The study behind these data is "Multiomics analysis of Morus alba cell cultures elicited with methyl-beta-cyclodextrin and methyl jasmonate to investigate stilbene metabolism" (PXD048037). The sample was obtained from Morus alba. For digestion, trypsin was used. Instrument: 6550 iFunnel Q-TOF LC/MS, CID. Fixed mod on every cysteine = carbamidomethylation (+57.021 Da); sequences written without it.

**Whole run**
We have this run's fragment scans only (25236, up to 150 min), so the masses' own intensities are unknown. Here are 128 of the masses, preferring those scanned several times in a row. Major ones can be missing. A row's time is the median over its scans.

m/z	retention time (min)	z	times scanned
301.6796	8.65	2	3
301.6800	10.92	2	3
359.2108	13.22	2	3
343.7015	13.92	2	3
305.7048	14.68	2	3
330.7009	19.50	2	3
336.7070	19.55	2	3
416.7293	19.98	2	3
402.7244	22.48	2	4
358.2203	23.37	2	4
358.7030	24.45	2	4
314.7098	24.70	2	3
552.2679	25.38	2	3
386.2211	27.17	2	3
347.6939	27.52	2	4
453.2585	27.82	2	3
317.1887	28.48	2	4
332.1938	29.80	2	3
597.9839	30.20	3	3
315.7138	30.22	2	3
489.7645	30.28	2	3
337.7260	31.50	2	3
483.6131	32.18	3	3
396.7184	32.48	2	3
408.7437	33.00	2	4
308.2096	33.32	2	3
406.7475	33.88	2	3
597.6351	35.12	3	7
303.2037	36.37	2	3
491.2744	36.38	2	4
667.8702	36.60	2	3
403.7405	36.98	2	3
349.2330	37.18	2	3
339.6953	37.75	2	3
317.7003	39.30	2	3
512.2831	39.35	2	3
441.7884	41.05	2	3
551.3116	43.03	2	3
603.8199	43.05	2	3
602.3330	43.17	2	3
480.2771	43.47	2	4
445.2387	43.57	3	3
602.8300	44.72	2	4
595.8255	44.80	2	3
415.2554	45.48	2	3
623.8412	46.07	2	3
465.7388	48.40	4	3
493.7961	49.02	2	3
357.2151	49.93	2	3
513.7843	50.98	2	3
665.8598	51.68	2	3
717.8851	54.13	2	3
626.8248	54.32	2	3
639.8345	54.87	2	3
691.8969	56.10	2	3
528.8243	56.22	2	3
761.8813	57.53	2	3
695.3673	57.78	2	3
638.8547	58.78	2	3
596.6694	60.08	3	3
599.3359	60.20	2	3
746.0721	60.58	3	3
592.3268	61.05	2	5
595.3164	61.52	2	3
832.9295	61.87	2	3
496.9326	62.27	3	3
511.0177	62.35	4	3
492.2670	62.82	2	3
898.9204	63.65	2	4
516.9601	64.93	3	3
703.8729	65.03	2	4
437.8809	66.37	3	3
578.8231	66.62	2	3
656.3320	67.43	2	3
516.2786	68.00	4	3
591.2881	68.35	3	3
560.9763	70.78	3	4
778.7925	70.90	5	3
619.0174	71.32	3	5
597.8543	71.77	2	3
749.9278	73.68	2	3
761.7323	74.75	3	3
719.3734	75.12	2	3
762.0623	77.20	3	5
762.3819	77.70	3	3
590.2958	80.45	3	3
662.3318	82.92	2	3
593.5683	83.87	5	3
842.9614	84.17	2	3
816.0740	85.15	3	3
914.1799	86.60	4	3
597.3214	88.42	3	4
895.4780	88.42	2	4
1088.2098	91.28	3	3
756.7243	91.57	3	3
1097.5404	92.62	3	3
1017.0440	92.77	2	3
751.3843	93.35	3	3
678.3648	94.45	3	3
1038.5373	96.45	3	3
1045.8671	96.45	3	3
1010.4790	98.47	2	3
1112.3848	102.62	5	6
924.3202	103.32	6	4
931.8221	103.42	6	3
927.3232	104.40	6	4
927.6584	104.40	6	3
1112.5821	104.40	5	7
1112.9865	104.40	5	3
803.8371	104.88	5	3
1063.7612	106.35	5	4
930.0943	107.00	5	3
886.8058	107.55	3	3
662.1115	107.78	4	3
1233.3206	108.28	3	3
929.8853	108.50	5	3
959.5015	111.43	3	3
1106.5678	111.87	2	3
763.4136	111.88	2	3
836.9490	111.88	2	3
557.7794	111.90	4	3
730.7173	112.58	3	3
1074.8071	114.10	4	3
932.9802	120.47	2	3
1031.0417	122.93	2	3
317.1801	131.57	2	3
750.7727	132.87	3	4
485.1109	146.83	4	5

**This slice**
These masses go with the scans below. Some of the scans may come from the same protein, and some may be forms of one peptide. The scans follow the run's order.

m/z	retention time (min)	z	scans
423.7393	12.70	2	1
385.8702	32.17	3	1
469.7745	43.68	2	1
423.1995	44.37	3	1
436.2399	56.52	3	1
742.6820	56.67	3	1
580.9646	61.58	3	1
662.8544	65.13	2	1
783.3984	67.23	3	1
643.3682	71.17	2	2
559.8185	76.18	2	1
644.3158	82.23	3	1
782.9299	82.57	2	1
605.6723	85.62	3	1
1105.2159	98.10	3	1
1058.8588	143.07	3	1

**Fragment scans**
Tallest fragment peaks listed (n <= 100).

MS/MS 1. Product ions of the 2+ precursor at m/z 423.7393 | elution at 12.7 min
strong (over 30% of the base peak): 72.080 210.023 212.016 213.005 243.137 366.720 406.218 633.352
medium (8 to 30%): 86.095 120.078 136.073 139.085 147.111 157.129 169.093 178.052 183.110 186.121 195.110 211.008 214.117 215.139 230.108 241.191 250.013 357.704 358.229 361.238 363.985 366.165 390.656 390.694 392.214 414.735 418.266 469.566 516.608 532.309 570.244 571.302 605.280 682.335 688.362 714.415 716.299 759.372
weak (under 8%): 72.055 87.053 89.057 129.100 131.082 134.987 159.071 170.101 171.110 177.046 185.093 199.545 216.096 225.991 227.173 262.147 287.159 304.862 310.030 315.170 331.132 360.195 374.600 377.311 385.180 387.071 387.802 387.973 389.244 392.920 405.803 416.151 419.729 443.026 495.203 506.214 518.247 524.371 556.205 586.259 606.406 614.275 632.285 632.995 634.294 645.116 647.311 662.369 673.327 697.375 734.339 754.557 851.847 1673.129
Candidate sequences:
1. GGVTNGTLK | 99%
Protein: DUF642 domain-containing protein (L484_003208, W9RT32, Morus notabilis)
Explained peaks: {"y6": 633.352, "Imm-V": 72.080, "y7^2": 366.720, "y1": 147.111, "y3": 361.238, "b3": 214.117, "y5": 532.309, "prec-18^2": 414.735, "y7-18^2": 357.704, "y7-18": 714.415, "Imm-L/I": 86.095, "y4": 418.266, "a3": 186.121, "b7-17": 570.244, "y1-18": 129.100, "b4": 315.170}

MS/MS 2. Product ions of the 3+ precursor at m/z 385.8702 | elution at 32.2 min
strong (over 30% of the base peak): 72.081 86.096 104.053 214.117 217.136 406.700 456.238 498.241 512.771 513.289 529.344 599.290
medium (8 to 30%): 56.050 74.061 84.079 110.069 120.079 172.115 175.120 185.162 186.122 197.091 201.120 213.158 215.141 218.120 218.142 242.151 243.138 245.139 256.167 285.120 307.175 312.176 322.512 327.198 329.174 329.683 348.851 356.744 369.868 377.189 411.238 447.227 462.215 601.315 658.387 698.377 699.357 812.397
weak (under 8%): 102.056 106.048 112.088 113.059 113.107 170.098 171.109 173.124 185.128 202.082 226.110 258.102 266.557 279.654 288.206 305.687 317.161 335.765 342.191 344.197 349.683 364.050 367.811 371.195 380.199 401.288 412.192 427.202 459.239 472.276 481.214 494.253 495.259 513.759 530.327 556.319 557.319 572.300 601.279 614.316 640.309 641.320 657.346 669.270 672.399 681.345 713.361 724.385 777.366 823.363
Candidate sequences:
1. MLVNVTADHR | 99%
Protein: a variant or close relative of Dihydrolipoamide acetyltransferase component of pyruvate dehydrogenase complex (L484_016448, W9R816, Morus notabilis)
Explained peaks: {"Imm-M": 104.053, "a2": 217.136, "Imm-V": 72.081, "y8^2": 456.238, "Imm-L/I": 86.096, "internal-VN": 214.117, "y5": 599.290, "y4": 498.241, "y7^2": 406.700, "y9^2": 512.771, "Imm-T": 74.061, "y1": 175.120, "y8-18^2": 447.227, "y7": 812.397, "internal-VN-28": 186.122, "y2": 312.176, "Imm-H": 110.069, "internal-LV": 213.158, "prec-17^3": 380.199, "b3": 344.197, "y4-17": 481.214, "b5": 557.319, "y3": 427.202, "y6^2": 349.683, "b6-17": 641.320}

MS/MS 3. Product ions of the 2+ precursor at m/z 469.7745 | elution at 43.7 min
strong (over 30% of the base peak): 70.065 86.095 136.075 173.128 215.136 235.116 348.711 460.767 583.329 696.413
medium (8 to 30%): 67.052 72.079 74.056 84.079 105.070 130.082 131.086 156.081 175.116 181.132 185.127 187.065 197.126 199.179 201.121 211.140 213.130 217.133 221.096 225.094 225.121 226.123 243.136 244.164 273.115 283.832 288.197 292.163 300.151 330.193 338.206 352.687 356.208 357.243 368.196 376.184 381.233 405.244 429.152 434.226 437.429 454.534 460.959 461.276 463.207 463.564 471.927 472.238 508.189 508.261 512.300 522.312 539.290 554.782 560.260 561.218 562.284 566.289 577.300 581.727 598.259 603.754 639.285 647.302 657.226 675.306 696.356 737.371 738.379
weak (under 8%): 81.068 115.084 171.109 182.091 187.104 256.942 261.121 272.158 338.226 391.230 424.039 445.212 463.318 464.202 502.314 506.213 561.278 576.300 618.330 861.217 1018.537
Candidate sequences:
1. IEIASIHR | 85%
2. anything else | 15%
Protein: Agmatine coumaroyltransferase (L484_021034, W9QIF5, Morus notabilis)
Explained peaks: {"prec-18^2": 460.767, "Imm-L/I": 86.095, "y5": 583.329, "a2": 215.136, "y6^2": 348.711, "y6": 696.413, "y1": 175.116, "b2": 243.136, "y4": 512.300, "b2-18": 225.121, "b3-18": 338.206, "internal-IAS": 272.158}

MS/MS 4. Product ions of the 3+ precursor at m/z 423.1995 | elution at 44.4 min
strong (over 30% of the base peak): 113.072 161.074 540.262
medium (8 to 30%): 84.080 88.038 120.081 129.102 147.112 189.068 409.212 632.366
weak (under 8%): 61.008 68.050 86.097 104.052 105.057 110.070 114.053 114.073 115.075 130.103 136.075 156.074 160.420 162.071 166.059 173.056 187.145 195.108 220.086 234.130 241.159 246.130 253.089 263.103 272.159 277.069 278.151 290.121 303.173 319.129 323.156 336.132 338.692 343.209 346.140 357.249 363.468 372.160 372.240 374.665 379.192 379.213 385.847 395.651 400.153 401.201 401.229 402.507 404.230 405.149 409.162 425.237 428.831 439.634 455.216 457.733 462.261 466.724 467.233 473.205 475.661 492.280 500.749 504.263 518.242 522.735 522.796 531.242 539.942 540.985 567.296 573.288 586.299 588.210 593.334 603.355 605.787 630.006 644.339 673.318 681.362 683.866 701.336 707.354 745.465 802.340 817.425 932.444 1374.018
Candidate sequences:
1. GMFDHSTITMK | 99%
Protein: Caffeic acid 3-O-methyltransferase (L484_002595, W9RKB7, Morus notabilis)
Explained peaks: {"y9^2": 540.262, "a2": 161.074, "b2": 189.068, "y7^2": 409.212, "Imm-F": 120.081, "y1": 147.112, "Imm-K-17": 84.080, "y1-18": 129.102, "Imm-D": 88.038, "y8^2": 466.724, "Imm-H": 110.070, "y2": 278.151, "y7": 817.425, "y10^2": 605.787, "y5": 593.334, "y4": 492.280, "Imm-M": 104.052, "Imm-L/I": 86.097, "b3": 336.132, "b5": 588.210, "y3": 379.192, "y8": 932.444}

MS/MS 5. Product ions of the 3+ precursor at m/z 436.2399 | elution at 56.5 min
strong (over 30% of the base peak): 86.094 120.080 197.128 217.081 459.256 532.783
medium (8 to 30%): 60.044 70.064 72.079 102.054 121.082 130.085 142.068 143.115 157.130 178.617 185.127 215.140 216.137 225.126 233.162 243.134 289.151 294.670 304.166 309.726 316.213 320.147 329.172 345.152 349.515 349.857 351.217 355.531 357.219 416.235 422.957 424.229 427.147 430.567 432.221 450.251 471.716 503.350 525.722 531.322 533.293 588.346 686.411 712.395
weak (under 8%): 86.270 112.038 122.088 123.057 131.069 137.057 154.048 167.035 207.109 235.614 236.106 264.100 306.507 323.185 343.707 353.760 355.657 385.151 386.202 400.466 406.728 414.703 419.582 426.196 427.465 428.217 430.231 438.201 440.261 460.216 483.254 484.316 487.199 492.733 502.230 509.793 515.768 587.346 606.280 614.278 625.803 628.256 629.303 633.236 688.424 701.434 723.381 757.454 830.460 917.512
Candidate sequences:
1. ELFSEIGDLKR | 99%
Protein: RNA and export factor-binding protein 2 (L484_027188, W9S960, Morus notabilis)
Explained peaks: {"Imm-F": 120.080, "y8^2": 459.256, "Imm-L/I": 86.094, "y9^2": 532.783, "y6^2": 351.217, "y9^3": 355.531, "a2": 215.140, "y5": 588.346, "b2": 243.134, "Imm-F M+1": 121.082, "b2-18": 225.126, "prec-17^3": 430.567, "Imm-S": 60.044, "y4": 531.322, "a1": 102.054, "y8-18^2": 450.251, "y8^3": 306.507, "y7": 830.460, "y6": 701.434, "prec-18^3": 430.231, "y7-18^2": 406.728, "y8": 917.512, "b5": 606.280}

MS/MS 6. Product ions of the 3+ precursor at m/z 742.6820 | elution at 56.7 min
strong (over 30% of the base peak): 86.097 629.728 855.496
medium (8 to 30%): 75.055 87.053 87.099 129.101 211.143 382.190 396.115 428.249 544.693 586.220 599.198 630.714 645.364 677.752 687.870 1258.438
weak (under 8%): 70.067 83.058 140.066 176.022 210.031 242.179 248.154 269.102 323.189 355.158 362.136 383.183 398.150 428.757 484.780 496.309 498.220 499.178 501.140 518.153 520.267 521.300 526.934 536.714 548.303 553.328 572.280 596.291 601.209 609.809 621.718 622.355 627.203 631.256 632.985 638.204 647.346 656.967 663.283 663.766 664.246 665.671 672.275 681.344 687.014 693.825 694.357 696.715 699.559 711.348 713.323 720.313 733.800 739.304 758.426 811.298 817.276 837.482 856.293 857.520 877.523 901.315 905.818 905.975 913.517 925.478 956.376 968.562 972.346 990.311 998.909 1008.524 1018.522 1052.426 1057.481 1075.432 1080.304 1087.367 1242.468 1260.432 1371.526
Candidate sequences:
1. HMIEDDCADNGIPLPNVTSK | 99%
Protein: a variant or close relative of SKP1-like protein (L484_026638, W9T0P4, Morus notabilis)
Explained peaks: {"Imm-L/I": 86.097, "y8": 855.496, "b11^2": 629.728, "y8^2": 428.249, "internal-IP": 211.143, "b11": 1258.438, "b12-17^2": 677.752, "Imm-L/I M+1": 87.099, "y1-18": 129.101, "y6": 645.364, "b3": 382.190, "b10^2": 601.209, "b2": 269.102, "Imm-P": 70.067, "b12": 1371.526, "y7": 758.426, "b8": 972.346, "y5": 548.303, "y8-18": 837.482, "b9": 1087.367, "b6-18^2": 362.136, "internal-PLPNVT": 622.355, "b7": 901.315, "y9": 968.562}

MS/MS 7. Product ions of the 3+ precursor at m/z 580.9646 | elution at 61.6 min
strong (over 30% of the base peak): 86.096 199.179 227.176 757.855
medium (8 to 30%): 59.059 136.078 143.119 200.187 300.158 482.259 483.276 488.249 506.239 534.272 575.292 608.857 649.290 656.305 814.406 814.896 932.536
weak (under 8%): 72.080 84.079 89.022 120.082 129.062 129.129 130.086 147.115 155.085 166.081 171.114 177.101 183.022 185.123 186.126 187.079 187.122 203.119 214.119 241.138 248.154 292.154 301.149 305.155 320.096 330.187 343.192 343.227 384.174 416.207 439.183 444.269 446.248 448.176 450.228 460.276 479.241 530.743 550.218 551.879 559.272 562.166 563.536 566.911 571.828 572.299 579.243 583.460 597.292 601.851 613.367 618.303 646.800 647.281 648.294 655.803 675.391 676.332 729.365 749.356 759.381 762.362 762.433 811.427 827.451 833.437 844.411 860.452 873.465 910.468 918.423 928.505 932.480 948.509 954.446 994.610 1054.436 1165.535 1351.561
Candidate sequences:
1. LIGFQDLGGKDDFSTK | 99%
Protein: Thioredoxin domain-containing protein (L484_003633, W9R3C2, Morus notabilis)
Explained peaks: {"Imm-L/I": 86.096, "a2": 199.179, "y14^2": 757.855, "b2": 227.176, "y10^2": 534.272, "y15^2": 814.406, "prec-17^3": 575.292, "internal-IG-28": 143.119, "y4": 482.259, "y12^2 M+1": 656.305, "y11-17": 1165.535, "y1": 147.115, "y12^2": 655.803, "y1-17": 130.086, "Imm-F": 120.082, "y9": 954.446, "internal-GKD": 301.149, "y12-18^2": 646.800, "y14-17^2": 749.356, "y5": 597.292, "internal-IG": 171.114}

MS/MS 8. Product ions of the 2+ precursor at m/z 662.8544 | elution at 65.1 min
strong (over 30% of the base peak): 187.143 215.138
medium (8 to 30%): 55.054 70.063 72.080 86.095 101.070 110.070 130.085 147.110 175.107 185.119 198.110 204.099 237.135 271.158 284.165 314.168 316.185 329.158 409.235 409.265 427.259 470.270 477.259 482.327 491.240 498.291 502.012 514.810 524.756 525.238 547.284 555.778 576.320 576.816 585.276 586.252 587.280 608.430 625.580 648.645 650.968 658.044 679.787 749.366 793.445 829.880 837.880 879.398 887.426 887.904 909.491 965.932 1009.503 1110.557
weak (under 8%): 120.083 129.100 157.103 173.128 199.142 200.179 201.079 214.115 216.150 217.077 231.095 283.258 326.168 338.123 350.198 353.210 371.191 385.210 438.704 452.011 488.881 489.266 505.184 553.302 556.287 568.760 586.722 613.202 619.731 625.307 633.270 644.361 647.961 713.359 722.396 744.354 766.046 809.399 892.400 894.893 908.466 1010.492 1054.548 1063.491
Candidate sequences:
1. TITTDALDALYK | 99%
Protein: Dihydrolipoamide acetyltransferase component of pyruvate dehydrogenase complex (L484_016448, W9R816, Morus notabilis)
Explained peaks: {"a2": 187.143, "b2": 215.138, "y10": 1110.557, "y4-17": 477.259, "Imm-L/I": 86.095, "b3": 316.185, "y10^2": 555.778, "y9": 1009.503, "y1": 147.110, "y10-17^2": 547.284, "y1-17": 130.085, "b6-18": 585.276, "y7": 793.445, "y6": 722.396, "y1-18": 129.100, "internal-ALDA": 371.191, "y8": 908.466}

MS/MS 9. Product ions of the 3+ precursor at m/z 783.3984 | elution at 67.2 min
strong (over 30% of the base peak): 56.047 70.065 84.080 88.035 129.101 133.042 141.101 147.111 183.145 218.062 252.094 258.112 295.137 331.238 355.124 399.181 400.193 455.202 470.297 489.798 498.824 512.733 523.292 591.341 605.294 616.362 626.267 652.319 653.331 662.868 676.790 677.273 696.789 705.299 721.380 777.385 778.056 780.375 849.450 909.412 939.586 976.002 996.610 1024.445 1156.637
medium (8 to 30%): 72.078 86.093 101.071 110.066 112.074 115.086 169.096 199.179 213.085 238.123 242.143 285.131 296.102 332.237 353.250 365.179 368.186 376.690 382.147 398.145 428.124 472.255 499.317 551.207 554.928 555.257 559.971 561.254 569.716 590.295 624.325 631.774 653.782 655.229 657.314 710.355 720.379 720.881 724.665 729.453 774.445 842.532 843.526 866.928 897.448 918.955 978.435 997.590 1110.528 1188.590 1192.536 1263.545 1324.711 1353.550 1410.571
Candidate sequences:
1. FHNPGVQEDPACGPLIDAVAIK | 99%
Protein: DUF642 domain-containing protein (L484_003208, W9RT32, Morus notabilis)
Explained peaks: {"y9^2": 470.297, "Imm-C(cam)": 133.042, "Imm-P": 70.065, "y11": 1156.637, "b9^2": 512.733, "Imm-K-17": 84.080, "b3": 399.181, "y1": 147.111, "b12^2": 676.790, "y9": 939.586, "b9": 1024.445, "y3": 331.238, "b6": 652.319, "b13^2": 705.299, "b8": 909.412, "y10": 996.610, "b7": 780.375, "y6": 616.362, "y13^2": 662.868, "y1-18": 129.101, "b13-17^2": 696.789, "prec-18^3": 777.385, "y10-18^2": 489.798, "y14^2 M+2": 721.380, "y13": 1324.711, "y14^2 M+1": 720.881, "y7": 729.453, "b11": 1192.536, "y14^2": 720.379, "Imm-Q": 101.071, "y8": 842.532, "b2": 285.131, "b3-17": 382.147, "b10^2": 561.254, "Imm-V": 72.078, "a6": 624.325}

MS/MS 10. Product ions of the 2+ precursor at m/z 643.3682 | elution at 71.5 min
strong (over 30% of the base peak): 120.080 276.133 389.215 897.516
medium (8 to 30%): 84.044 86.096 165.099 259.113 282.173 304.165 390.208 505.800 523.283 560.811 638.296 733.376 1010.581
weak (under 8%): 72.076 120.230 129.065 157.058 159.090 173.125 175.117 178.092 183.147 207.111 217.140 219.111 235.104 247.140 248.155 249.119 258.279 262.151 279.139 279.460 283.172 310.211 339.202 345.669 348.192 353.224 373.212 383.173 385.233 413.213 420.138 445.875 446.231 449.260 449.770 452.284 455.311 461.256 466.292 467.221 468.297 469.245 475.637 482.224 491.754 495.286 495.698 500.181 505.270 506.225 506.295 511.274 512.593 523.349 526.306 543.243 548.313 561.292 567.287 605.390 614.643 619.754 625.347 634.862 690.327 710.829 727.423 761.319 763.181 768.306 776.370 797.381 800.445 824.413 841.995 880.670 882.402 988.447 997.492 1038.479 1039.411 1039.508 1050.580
Candidate sequences:
1. FQIPLQIAAER | 95%
Protein: ABC transporter A family member 2 (L484_006118, W9RII8, Morus notabilis)
Explained peaks: {"b2": 276.133, "y8": 897.516, "Imm-F": 120.080, "b3": 389.215, "y9": 1010.581, "y9^2": 505.800, "Imm-E-18": 84.044, "y2": 304.165, "Imm-L/I": 86.096, "prec-17^2": 634.862, "y8^2": 449.260, "y7": 800.445, "internal-QIP": 339.202, "y1": 175.117, "b4-17": 469.245, "b6": 727.423, "y4": 446.231, "internal-QIPL": 452.284}

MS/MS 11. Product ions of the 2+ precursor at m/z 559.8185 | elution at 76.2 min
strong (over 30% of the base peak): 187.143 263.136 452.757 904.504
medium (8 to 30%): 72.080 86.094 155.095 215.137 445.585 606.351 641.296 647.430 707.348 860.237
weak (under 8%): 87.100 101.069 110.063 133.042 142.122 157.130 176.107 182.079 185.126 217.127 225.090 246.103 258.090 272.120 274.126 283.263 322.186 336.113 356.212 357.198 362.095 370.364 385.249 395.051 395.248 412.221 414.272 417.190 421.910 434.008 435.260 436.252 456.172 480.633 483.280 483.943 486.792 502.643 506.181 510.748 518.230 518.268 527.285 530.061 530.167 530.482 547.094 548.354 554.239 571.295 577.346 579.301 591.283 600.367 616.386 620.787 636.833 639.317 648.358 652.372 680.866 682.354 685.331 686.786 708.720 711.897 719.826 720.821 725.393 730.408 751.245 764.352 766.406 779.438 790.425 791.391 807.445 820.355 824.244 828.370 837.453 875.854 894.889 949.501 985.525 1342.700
Candidate sequences:
1. TLPCVILFR | 90%
Protein: Thioredoxin domain-containing protein (L484_003633, W9R3C2, Morus notabilis)
Explained peaks: {"y7^2": 452.757, "a2": 187.143, "y7": 904.504, "b2": 215.137, "Imm-L/I": 86.094, "Imm-V": 72.080, "y5": 647.430, "internal-PC": 258.090, "y4": 548.354, "b5": 571.295, "y6": 807.445, "y6-17": 790.425, "b7-18": 779.438, "Imm-C(cam)": 133.042, "y2": 322.186}

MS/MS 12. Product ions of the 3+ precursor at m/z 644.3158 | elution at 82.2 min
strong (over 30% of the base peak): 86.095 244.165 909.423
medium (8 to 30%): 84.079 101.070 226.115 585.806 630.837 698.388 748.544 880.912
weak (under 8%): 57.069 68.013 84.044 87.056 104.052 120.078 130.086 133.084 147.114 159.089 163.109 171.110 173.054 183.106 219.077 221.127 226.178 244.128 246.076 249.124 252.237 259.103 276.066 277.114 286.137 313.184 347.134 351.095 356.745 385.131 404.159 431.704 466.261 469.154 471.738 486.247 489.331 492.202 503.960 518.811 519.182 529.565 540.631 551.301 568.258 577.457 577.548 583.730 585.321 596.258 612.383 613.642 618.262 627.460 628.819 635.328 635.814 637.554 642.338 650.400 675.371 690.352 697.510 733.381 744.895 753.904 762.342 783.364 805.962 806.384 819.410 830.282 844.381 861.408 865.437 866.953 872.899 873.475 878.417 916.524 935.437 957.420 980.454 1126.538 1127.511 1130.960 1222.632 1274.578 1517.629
Candidate sequences:
1. IGDEFFTFIVDCKDPK | 99%
Protein: T-complex protein 1 subunit gamma (L484_020407, W9RFH2, Morus notabilis)
Explained peaks: {"Imm-L/I": 86.095, "y2": 244.165, "y15^2": 909.423, "y14^2": 880.912, "Imm-K-17": 84.079, "b14^2": 844.381, "b3": 286.137, "y1-17": 130.086, "b2": 171.110, "Imm-E-18": 84.044, "y1": 147.114, "y6": 762.342, "internal-DCKD": 519.182, "internal-DCK": 404.159, "y7": 861.408, "b8": 957.420, "y10": 1222.632}

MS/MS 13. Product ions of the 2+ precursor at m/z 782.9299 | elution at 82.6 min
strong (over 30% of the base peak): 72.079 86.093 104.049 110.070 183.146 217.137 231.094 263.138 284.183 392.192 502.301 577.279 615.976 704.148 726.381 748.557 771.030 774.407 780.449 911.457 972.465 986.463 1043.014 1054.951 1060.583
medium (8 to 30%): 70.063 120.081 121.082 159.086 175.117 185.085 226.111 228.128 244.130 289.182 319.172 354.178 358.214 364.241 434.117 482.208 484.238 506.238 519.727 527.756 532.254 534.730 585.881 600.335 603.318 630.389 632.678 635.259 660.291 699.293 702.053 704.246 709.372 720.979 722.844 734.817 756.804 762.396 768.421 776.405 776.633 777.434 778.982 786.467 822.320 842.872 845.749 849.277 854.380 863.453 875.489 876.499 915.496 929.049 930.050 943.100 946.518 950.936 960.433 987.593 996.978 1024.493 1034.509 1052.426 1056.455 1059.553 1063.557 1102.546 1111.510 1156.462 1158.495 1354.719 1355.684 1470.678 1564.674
Candidate sequences:
1. IPFFNAPIYLQNK | 90%
Protein: H/ACA ribonucleoprotein complex subunit (L484_014748, W9QEL9, Morus notabilis)
Explained peaks: {"a2": 183.146, "prec-17^2": 774.407, "y4": 502.301, "y12^2": 726.381, "y9": 1060.583, "Imm-P": 70.063, "Imm-F": 120.081, "y7": 875.489, "y11": 1354.719, "y2-17": 244.130, "b9": 1063.557, "y8": 946.518, "b3": 358.214}

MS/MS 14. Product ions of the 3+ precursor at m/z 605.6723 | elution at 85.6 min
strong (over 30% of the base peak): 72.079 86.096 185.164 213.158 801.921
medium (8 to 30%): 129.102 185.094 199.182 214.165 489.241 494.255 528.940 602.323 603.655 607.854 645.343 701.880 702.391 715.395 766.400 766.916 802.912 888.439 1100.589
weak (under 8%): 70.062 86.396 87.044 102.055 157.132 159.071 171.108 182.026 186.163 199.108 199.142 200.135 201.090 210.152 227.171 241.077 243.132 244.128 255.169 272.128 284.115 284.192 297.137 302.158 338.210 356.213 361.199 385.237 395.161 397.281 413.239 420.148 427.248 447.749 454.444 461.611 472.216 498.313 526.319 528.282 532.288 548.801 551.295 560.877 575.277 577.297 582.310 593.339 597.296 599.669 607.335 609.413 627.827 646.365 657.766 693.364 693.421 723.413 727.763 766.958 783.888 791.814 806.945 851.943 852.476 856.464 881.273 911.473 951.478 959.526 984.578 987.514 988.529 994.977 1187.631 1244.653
Candidate sequences: unidentified

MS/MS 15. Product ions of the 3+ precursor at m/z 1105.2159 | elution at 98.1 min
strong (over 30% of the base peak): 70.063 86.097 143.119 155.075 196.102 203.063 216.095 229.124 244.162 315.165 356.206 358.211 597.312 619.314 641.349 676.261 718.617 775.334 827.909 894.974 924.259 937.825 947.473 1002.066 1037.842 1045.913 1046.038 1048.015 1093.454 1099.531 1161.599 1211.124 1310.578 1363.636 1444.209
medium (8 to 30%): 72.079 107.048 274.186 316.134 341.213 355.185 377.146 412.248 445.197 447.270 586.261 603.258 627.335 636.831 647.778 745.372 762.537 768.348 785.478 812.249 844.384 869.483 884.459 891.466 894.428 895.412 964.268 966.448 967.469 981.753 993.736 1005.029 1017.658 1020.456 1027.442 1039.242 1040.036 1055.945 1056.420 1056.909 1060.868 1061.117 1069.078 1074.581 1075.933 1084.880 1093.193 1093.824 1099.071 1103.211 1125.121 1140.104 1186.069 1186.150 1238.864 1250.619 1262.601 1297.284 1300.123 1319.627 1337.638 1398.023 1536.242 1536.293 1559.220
Candidate sequences:
1. WEIDGLVEYISGGPQPGGMYFAVAHGVHAVR with an M+1 precursor | 60%
2. anything else | 40%
Protein: DUF642 domain-containing protein (L484_003208, W9RT32, Morus notabilis), if the peptide is right
Explained peaks: {"Imm-P": 70.063, "Imm-L/I": 86.097, "y18^2": 947.473, "y21^2": 1048.015, "y23^2": 1186.069, "y24^2": 1250.619, "Imm-V": 72.079, "y2": 274.186, "b2": 316.134, "y25^2": 1300.123, "y19-17^2": 967.469}

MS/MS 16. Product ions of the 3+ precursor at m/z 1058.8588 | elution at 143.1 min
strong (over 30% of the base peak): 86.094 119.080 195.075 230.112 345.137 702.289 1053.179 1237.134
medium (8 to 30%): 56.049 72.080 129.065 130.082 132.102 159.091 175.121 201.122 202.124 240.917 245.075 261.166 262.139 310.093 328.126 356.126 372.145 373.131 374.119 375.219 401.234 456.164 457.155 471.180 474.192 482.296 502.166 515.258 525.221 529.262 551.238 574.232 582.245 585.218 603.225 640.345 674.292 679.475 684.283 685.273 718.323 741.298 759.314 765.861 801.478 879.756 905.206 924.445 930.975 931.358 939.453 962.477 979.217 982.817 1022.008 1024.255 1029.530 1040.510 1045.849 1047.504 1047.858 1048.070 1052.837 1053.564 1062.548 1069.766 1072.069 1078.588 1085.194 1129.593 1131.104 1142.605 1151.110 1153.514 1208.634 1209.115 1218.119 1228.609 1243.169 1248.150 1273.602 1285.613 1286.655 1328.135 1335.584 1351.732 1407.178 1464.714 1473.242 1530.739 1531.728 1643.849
Candidate sequences:
1. TQDEEVGDGTTSVIVLAGEMLHVAEAFIDK | 99%
Protein: T-complex protein 1 subunit gamma (L484_020407, W9RFH2, Morus notabilis)
Explained peaks: {"b2": 230.112, "y24^2": 1237.134, "b3": 345.137, "prec-17^3": 1053.179, "Imm-L/I": 86.094, "b6": 702.289, "b5": 603.225, "internal-DEE": 374.119, "Imm-V": 72.080, "b6-17": 685.273, "y25^2": 1286.655, "b6-18": 684.283, "y28^2": 1473.242, "b4": 474.192, "internal-TSVI": 401.234, "internal-DE": 245.075, "y22^2": 1151.110, "a6": 674.292, "b4-18": 456.164, "y3": 375.219, "y20^2": 1072.069, "y28-17^2": 1464.714, "b5-18": 585.218, "internal-AG": 129.065, "y15": 1643.849, "y9": 1029.530, "b4-17": 457.155, "y23^2": 1208.634, "y27-17^2": 1407.178, "b15": 1531.728, "y24-17^2": 1228.609, "y2": 262.139, "y14": 1530.739, "b9": 931.358, "b7": 759.314, "prec-18^3": 1052.837, "y10": 1142.605, "b7-18": 741.298, "internal-QDE": 373.131}

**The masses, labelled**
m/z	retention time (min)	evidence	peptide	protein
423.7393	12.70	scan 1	GGVTNGTLK	DUF642 domain-containing protein (W9RT32)
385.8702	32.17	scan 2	MLVNVTADHR	a variant or close relative of Dihydrolipoamide acetyltransferase component of pyruvate dehydrogenase complex (W9R816)
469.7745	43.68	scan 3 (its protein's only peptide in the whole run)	IEIASIHR	Agmatine coumaroyltransferase (W9QIF5) (rests on one peptide)
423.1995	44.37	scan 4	GMFDHSTITMK	Caffeic acid 3-O-methyltransferase (W9RKB7)
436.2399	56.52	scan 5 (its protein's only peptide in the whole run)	ELFSEIGDLKR	RNA and export factor-binding protein 2 (W9S960) (rests on one peptide)
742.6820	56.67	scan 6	HMIEDDCADNGIPLPNVTSK	a variant or close relative of SKP1-like protein (W9T0P4)
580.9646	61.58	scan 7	LIGFQDLGGKDDFSTK	Thioredoxin domain-containing protein (W9R3C2)
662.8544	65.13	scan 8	TITTDALDALYK	Dihydrolipoamide acetyltransferase component of pyruvate dehydrogenase complex (W9R816)
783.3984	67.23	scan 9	FHNPGVQEDPACGPLIDAVAIK	DUF642 domain-containing protein (W9RT32)
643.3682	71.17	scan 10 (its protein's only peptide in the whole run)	FQIPLQIAAER	ABC transporter A family member 2 (W9RII8) (rests on one peptide)
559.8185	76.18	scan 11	TLPCVILFR	Thioredoxin domain-containing protein (W9R3C2)
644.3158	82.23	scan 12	IGDEFFTFIVDCKDPK	T-complex protein 1 subunit gamma (W9RFH2)
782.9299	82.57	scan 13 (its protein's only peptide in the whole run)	IPFFNAPIYLQNK	H/ACA ribonucleoprotein complex subunit (W9QEL9) (rests on one peptide)
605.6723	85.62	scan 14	unknown	-
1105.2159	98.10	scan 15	WEIDGLVEYISGGPQPGGMYFAVAHGVHAVR with an M+1 precursor (uncertain)	DUF642 domain-containing protein (W9RT32), if the peptide is right
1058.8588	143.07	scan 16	TQDEEVGDGTTSVIVLAGEMLHVAEAFIDK	T-complex protein 1 subunit gamma (W9RFH2)

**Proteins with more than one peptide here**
- Scans 1 and 9: 2 peptides of DUF642 domain-containing protein (L484_003208, W9RT32, Morus notabilis). These scans cover residues 171-192 and 325-333 of its 376 residues. Scan 15 may belong here too.
- Scans 2 and 8: 2 peptides of Dihydrolipoamide acetyltransferase component of pyruvate dehydrogenase complex (L484_016448, W9R816, Morus notabilis) or of its close relatives.
- Scans 7 and 11: 2 peptides of Thioredoxin domain-containing protein (L484_003633, W9R3C2, Morus notabilis). These scans cover residues 154-162 and 170-185 of its 349 residues.
- Scans 12 and 16: 2 peptides of T-complex protein 1 subunit gamma (L484_020407, W9RFH2, Morus notabilis). These scans cover residues 890-919 and 1161-1176 of its 1362 residues.